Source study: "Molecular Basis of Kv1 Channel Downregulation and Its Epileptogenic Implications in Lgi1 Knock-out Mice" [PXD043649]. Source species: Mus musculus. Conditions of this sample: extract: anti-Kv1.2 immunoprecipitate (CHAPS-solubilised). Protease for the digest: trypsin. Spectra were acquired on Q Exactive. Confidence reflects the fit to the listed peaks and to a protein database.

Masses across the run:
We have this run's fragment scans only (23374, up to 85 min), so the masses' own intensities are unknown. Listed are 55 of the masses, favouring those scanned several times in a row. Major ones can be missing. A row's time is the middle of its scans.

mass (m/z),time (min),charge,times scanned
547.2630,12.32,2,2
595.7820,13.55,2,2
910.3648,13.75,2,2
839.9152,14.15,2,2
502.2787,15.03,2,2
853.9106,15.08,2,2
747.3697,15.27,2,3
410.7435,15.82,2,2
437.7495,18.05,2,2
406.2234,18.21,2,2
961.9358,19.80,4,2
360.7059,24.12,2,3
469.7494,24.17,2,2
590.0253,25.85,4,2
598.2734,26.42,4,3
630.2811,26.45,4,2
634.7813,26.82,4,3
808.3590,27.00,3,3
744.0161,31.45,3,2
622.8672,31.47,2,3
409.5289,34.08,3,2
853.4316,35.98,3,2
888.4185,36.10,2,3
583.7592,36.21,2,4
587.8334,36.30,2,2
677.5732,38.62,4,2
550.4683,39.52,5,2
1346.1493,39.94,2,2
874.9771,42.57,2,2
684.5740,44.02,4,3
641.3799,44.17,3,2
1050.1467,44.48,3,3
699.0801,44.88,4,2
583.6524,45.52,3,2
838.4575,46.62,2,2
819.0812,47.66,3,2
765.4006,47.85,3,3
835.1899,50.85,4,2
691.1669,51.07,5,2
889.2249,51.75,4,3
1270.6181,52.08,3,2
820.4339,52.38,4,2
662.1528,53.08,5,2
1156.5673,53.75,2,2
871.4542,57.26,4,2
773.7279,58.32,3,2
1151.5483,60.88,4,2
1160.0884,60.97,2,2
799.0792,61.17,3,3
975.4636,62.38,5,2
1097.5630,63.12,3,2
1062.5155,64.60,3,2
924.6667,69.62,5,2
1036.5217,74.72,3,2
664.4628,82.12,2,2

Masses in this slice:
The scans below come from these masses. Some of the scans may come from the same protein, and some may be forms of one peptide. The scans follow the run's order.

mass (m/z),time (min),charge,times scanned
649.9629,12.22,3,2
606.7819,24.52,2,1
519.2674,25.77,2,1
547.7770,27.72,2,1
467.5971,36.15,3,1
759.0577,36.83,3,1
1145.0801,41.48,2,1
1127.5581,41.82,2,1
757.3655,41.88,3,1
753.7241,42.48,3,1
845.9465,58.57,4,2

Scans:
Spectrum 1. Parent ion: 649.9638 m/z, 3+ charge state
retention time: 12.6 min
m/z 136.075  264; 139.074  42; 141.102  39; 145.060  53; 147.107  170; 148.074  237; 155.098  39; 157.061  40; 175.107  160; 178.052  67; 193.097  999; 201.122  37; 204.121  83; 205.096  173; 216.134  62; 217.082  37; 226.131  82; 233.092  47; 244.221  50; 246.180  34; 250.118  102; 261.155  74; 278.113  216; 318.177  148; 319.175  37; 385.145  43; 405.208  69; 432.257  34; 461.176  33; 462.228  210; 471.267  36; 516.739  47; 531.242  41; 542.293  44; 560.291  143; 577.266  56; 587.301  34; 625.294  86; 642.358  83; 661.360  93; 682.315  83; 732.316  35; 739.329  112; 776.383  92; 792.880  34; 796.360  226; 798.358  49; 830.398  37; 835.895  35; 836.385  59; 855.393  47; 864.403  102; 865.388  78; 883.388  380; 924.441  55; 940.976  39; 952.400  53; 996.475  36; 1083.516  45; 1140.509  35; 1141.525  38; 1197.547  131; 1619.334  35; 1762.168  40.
Proposed peptides: {"[+57.0215]-YGSGGGSKGGSISGGGYGSGGGK": "highly likely"}
Fragment annotation:
193.097 → a1
883.388 → y11
136.075 → imm Y
796.360 → y10
278.113 → b2
462.228 → y6
318.177 → y4
1197.547 → y15
739.329 → y9
250.118 → a2
864.403 → y22^2
625.294 → y7
682.315 → y8
865.388 → b10
261.155 → y3
405.208 → y5
216.134 → int(SK)
145.060 → int(GS)
952.400 → b11
855.393 → y22-18^2
1083.516 → y13
201.122 → int(SI)
996.475 → y12
1140.509 → y14
835.895 → y21^2
461.176 → b5-18

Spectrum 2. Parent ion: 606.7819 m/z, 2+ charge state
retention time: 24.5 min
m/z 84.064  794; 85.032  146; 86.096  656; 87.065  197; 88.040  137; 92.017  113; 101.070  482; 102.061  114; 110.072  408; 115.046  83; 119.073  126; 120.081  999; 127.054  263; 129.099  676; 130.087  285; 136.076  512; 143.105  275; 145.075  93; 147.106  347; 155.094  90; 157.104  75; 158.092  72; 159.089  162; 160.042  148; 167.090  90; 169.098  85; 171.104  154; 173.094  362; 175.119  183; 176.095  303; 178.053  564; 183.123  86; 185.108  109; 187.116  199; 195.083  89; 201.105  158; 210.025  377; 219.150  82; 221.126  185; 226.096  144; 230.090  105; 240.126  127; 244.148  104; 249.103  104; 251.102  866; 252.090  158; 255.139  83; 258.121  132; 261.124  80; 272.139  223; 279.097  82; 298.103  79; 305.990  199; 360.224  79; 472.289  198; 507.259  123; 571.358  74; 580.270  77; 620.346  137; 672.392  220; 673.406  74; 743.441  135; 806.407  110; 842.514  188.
Proposed peptides: {"DYQE[+57.0215]LM[+15.9949]NVK": "more likely than not"}
Fragment annotation:
251.102 → a2
86.096 → imm L/I
136.076 → imm Y
101.070 → imm Q
130.087 → y1-17
88.040 → a1
620.346 → y5
507.259 → y4
806.407 → y6
279.097 → b2
360.224 → y3

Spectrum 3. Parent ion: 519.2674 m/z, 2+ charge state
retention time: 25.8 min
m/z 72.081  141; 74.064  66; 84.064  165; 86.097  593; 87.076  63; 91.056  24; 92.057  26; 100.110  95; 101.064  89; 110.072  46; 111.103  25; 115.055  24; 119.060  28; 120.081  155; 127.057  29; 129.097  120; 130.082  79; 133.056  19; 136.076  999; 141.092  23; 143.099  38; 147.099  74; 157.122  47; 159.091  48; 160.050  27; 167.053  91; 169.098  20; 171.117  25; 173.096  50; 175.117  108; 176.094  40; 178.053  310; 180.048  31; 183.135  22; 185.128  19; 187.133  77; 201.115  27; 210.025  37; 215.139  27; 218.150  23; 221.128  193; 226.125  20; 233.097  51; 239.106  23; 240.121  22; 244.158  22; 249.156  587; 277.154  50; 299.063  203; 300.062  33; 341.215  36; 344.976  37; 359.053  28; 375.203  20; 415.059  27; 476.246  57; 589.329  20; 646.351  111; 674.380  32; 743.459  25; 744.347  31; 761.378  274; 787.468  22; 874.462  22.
Proposed peptides: {"YLDGLTAER": "almost certain"}
Fragment annotation:
136.076 → imm Y
86.097 → imm L/I
249.156 → a2
761.378 → y7
646.351 → y6
175.117 → y1
476.246 → y4
277.154 → b2
744.347 → y7-17
215.139 → int(LT)
874.462 → y8
375.203 → y3
589.329 → y5

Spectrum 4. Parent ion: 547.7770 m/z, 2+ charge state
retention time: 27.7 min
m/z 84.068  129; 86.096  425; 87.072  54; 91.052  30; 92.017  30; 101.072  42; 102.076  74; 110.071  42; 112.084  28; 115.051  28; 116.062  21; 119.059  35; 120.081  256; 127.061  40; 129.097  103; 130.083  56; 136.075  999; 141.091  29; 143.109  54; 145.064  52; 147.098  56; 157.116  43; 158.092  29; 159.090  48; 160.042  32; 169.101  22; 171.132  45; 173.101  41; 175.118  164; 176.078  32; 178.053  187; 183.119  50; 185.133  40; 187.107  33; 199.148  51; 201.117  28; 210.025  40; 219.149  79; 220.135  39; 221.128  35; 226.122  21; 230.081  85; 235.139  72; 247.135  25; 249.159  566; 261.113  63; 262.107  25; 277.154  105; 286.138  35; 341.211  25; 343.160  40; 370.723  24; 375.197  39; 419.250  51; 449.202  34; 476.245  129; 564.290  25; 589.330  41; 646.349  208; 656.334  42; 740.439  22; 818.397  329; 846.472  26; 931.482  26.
Against scan 3, the neutral mass is about 57.02 Da heavier. The peaks in common include that scan's b2, y1, y3, y4, y5 and y6. Shifted by that mass: that scan's y7 to 818.397, y8 to 931.482.
Proposed peptides: {"YLD[+57.0215]GLTAER": "highly likely"}
Fragment annotation:
136.075 → imm Y
249.159 → a2
86.096 → imm L/I
818.397 → y7
646.349 → y6
175.118 → y1
476.245 → y4
277.154 → b2
589.330 → y5
343.160 → int(LD[+57.0215]G)
375.197 → y3
286.138 → int(LD[+57.0215])
449.202 → b3
158.092 → y1-17
931.482 → y8

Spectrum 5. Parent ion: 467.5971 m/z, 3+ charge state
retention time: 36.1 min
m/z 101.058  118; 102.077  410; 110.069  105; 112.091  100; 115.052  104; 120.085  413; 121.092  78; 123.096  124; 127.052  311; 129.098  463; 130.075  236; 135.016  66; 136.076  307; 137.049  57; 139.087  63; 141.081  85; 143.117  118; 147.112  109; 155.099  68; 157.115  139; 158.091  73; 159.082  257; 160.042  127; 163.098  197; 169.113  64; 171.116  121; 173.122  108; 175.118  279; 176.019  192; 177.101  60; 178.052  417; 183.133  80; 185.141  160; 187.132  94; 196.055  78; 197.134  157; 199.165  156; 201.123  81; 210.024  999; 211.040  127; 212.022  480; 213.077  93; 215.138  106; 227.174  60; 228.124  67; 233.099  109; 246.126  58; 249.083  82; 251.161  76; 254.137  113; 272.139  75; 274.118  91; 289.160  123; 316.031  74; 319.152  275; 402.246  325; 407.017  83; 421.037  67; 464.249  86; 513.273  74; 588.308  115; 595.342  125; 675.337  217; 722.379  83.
Proposed peptides: {"EIKIEISE[+57.0215]LNR": "about even"}
Fragment annotation:
402.246 → y3
175.118 → y1
675.337 → y5
595.342 → b5-18
289.160 → y2
588.308 → y4
215.138 → a2
158.091 → y1-17

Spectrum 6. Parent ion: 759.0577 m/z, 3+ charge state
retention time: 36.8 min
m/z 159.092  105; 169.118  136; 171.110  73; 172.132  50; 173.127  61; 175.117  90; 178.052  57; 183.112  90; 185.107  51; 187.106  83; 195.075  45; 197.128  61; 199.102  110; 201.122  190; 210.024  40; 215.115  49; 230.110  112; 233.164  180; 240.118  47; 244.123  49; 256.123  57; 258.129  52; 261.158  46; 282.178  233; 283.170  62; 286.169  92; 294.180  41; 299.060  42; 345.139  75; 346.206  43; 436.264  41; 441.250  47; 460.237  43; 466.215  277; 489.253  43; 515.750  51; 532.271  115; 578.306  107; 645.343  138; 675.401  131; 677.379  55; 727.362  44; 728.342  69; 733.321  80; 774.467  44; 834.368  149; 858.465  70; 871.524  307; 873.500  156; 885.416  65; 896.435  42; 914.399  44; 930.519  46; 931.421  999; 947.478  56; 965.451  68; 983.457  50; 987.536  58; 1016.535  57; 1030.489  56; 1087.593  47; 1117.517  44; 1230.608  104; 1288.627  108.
Proposed peptides: {"[+43.0058]-DVVM[+15.9949]TQTPASVSEPVGGTVTIK": "less likely"}
Fragment annotation:
931.421 → b8
871.524 → y9
834.368 → b7
675.401 → y7
230.110 → a2
733.321 → b6
1087.593 → y11
774.467 → y8
914.399 → b8-17
436.264 → y9^2

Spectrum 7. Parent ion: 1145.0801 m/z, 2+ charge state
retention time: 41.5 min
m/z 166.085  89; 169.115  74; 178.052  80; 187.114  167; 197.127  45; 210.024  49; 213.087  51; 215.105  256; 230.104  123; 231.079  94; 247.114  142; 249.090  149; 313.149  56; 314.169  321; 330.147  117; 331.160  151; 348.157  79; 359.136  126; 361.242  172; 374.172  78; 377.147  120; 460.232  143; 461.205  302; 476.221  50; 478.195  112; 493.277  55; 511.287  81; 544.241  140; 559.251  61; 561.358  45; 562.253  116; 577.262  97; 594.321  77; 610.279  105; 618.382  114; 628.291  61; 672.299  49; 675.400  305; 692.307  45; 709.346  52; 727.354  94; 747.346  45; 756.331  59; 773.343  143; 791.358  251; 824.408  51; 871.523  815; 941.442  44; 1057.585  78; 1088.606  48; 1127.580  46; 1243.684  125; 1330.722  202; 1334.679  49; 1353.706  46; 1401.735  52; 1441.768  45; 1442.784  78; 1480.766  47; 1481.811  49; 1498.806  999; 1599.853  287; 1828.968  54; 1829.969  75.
Proposed peptides: {"DVVM[+15.9949]TQTPASVSE[+57.0215]PVGGTVTIK": "highly likely"}
Fragment annotation:
1498.806 → y15
871.523 → y9
314.169 → b3
675.400 → y7
461.205 → b4
1599.853 → y16
215.105 → b2
791.358 → b7
1330.722 → y13
361.242 → y3
331.160 → int(TQT)
249.090 → int(M[+15.9949]T)
773.343 → b7-18
544.241 → b5-18
359.136 → int(M[+15.9949]TQ-18)
1243.684 → y12
377.147 → int(M[+15.9949]TQ)
330.147 → int(VM[+15.9949]T-18)
562.253 → b5
618.382 → y6
478.195 → int(M[+15.9949]TQT)
727.354 → b7-64
231.079 → int(M[+15.9949]T-18)
511.287 → int(PVGGTV)
348.157 → int(VM[+15.9949]T)
1057.585 → y10
1829.969 → y18 M+1
628.291 → int(PASVSE[+57.0215])
313.149 → int(TQT-18)
1828.968 → y18
824.408 → b8-64
672.299 → b6-18
1127.580 → y11-17
561.358 → y5
197.127 → int(PV)
941.442 → b9-18

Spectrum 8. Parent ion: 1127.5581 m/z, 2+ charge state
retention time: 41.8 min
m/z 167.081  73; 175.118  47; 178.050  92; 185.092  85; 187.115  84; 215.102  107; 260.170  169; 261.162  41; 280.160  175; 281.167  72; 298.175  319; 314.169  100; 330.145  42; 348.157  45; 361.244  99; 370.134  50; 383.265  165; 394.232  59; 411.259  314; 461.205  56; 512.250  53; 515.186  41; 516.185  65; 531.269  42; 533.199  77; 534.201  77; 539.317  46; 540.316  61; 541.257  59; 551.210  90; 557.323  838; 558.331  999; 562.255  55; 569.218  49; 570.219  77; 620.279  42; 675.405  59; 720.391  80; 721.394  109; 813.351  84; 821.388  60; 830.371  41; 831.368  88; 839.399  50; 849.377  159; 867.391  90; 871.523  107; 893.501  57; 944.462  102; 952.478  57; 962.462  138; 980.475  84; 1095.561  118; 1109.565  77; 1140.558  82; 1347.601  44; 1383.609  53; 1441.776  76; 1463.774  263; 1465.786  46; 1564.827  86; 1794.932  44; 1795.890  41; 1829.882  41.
Proposed peptides: {"DVVM[+15.9949]TQTPASVSEPVGGTVTIK with a sodium ion in place of a proton (+21.982 Da); the site is not settled": "about even"}
Fragment annotation:
1463.774 → y15
962.462 → y19-17^2
1095.561 → precursor-64^2
215.102 → b2
871.523 → y9
314.169 → b3
361.244 → y3
1564.827 → y16
1109.565 → y11
675.405 → y7
461.205 → b4
562.255 → b5
1383.609 → b13
1829.882 → b19-64

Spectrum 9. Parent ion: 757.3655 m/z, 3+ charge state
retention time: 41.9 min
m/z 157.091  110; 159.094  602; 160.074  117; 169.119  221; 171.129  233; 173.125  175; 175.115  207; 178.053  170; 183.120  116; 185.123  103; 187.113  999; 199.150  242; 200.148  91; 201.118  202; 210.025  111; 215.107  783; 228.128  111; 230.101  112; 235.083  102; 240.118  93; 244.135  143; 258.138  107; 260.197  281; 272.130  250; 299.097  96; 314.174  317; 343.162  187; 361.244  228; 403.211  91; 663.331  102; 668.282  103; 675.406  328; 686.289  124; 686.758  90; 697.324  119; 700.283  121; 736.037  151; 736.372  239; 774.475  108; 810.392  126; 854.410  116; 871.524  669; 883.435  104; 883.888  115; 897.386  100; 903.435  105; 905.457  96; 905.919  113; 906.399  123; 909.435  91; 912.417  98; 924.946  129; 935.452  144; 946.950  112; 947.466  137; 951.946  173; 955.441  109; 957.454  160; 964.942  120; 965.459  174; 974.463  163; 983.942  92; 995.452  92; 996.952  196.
Proposed peptides: {"DVVM[+15.9949]TQTPASVSEPVGGTVTIK plus a calcium ion in place of two protons (+37.947 Da), site not determined": "about even"}
Fragment annotation:
215.107 → b2
871.524 → y9
675.406 → y7
314.174 → b3
260.197 → y2
736.372 → precursor-64^3 M+1
361.244 → y3
736.037 → precursor-64^3
774.475 → y8
905.457 → y18^2

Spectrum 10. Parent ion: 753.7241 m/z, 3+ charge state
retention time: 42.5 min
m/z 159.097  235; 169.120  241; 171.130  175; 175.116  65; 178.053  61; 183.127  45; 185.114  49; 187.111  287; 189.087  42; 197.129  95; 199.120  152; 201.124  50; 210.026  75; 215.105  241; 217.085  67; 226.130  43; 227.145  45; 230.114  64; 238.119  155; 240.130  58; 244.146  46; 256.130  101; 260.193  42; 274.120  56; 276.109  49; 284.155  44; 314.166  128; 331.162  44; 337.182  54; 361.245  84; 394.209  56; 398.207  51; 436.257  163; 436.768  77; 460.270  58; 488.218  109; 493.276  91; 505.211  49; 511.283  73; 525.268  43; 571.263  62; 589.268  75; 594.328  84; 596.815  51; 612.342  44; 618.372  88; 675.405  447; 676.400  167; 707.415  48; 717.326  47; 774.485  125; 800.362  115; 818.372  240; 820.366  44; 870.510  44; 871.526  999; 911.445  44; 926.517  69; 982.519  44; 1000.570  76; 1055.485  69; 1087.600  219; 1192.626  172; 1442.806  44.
Proposed peptides: unassigned

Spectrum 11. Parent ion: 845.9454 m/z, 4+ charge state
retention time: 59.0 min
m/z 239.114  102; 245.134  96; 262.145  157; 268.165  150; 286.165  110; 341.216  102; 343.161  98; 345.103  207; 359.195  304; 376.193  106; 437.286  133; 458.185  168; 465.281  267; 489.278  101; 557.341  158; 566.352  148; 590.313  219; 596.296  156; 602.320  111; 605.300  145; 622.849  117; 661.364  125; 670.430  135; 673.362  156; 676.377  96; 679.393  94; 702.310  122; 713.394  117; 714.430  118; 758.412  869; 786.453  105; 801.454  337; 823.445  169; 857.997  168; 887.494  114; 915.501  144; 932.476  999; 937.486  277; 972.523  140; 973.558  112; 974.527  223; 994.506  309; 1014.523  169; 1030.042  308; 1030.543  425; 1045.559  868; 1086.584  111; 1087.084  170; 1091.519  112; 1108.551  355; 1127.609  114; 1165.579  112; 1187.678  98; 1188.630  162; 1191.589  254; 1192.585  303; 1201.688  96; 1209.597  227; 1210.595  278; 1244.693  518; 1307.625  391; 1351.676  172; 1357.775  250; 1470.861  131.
Proposed peptides: {"IITHPNFNGNTLDNDIM[+15.9949]LIKLSSPARLNSR": "less likely", "IITHPNFNGNTLDNDIMLIKLSSP[+15.9949]ARLNSR": "less likely"}
The peaks do not settle the modification site.
Fragment annotation for the leading candidate:
758.412 → y20^3
1030.543 → y18^2 M+1
1108.551 → b10
801.454 → y14^2
994.506 → b9
1030.042 → y18^2
1192.585 → b11-17
1210.595 → b11 M+1
937.486 → b8
465.281 → b4
1191.589 → b11-18
1209.597 → b11
345.103 → int(DND)
1087.084 → y19^2 M+1
823.445 → b7
458.185 → int(LDND)
857.997 → y15^2
1188.630 → b21-18^2
596.296 → b11-18^2
605.300 → b11^2
915.501 → y16^2
972.523 → y17^2
437.286 → a4
1091.519 → b10-17
1086.584 → y19^2
376.193 → y3
489.278 → y4
343.161 → int(LDN)
676.377 → b6

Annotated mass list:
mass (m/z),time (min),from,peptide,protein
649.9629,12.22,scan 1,[+57.0215]-YGSGGGSKGGSISGGGYGSGGGK,"KRT2 of Homo sapiens (or a close relative), a contaminant"
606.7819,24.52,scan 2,DYQE[+57.0215]LM[+15.9949]NVK (uncertain),"KRT2 of Homo sapiens (or a close relative), a contaminant, if the peptide is right"
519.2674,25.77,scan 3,YLDGLTAER,"KRT2 of Homo sapiens (or a close relative), a contaminant"
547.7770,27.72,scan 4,YLD[+57.0215]GLTAER,"KRT2 of Homo sapiens (or a close relative), a contaminant"
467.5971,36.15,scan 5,EIKIEISE[+57.0215]LNR (only a guess),"KRT2 of Homo sapiens (or a close relative), a contaminant, if the peptide is right"
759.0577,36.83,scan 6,[+43.0058]-DVVM[+15.9949]TQTPASVSEPVGGTVTIK (only a guess),-
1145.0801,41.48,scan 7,DVVM[+15.9949]TQTPASVSE[+57.0215]PVGGTVTIK,-
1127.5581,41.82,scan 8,"DVVM[+15.9949]TQTPASVSEPVGGTVTIK and a sodium ion in place of a proton (+21.982 Da), position not fixed by the fragments (only a guess)",-
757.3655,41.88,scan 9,DVVM[+15.9949]TQTPASVSEPVGGTVTIK with a calcium ion in place of two protons (+37.947 Da); the site is not settled (only a guess),-
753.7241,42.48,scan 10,unknown,-
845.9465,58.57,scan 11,IITHPNFNGNTLDNDIM[+15.9949]LIKLSSPARLNSR (only a guess),-

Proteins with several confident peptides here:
- Scans 1, 3 and 4: 2 peptides of Keratin, type II cytoskeletal 2 epidermal (KRT2, P35908, Homo sapiens), a common contaminant. These scans cover residues 239-247 and 573-595 of its 639 residues. Scans 2 and 5 may belong here too.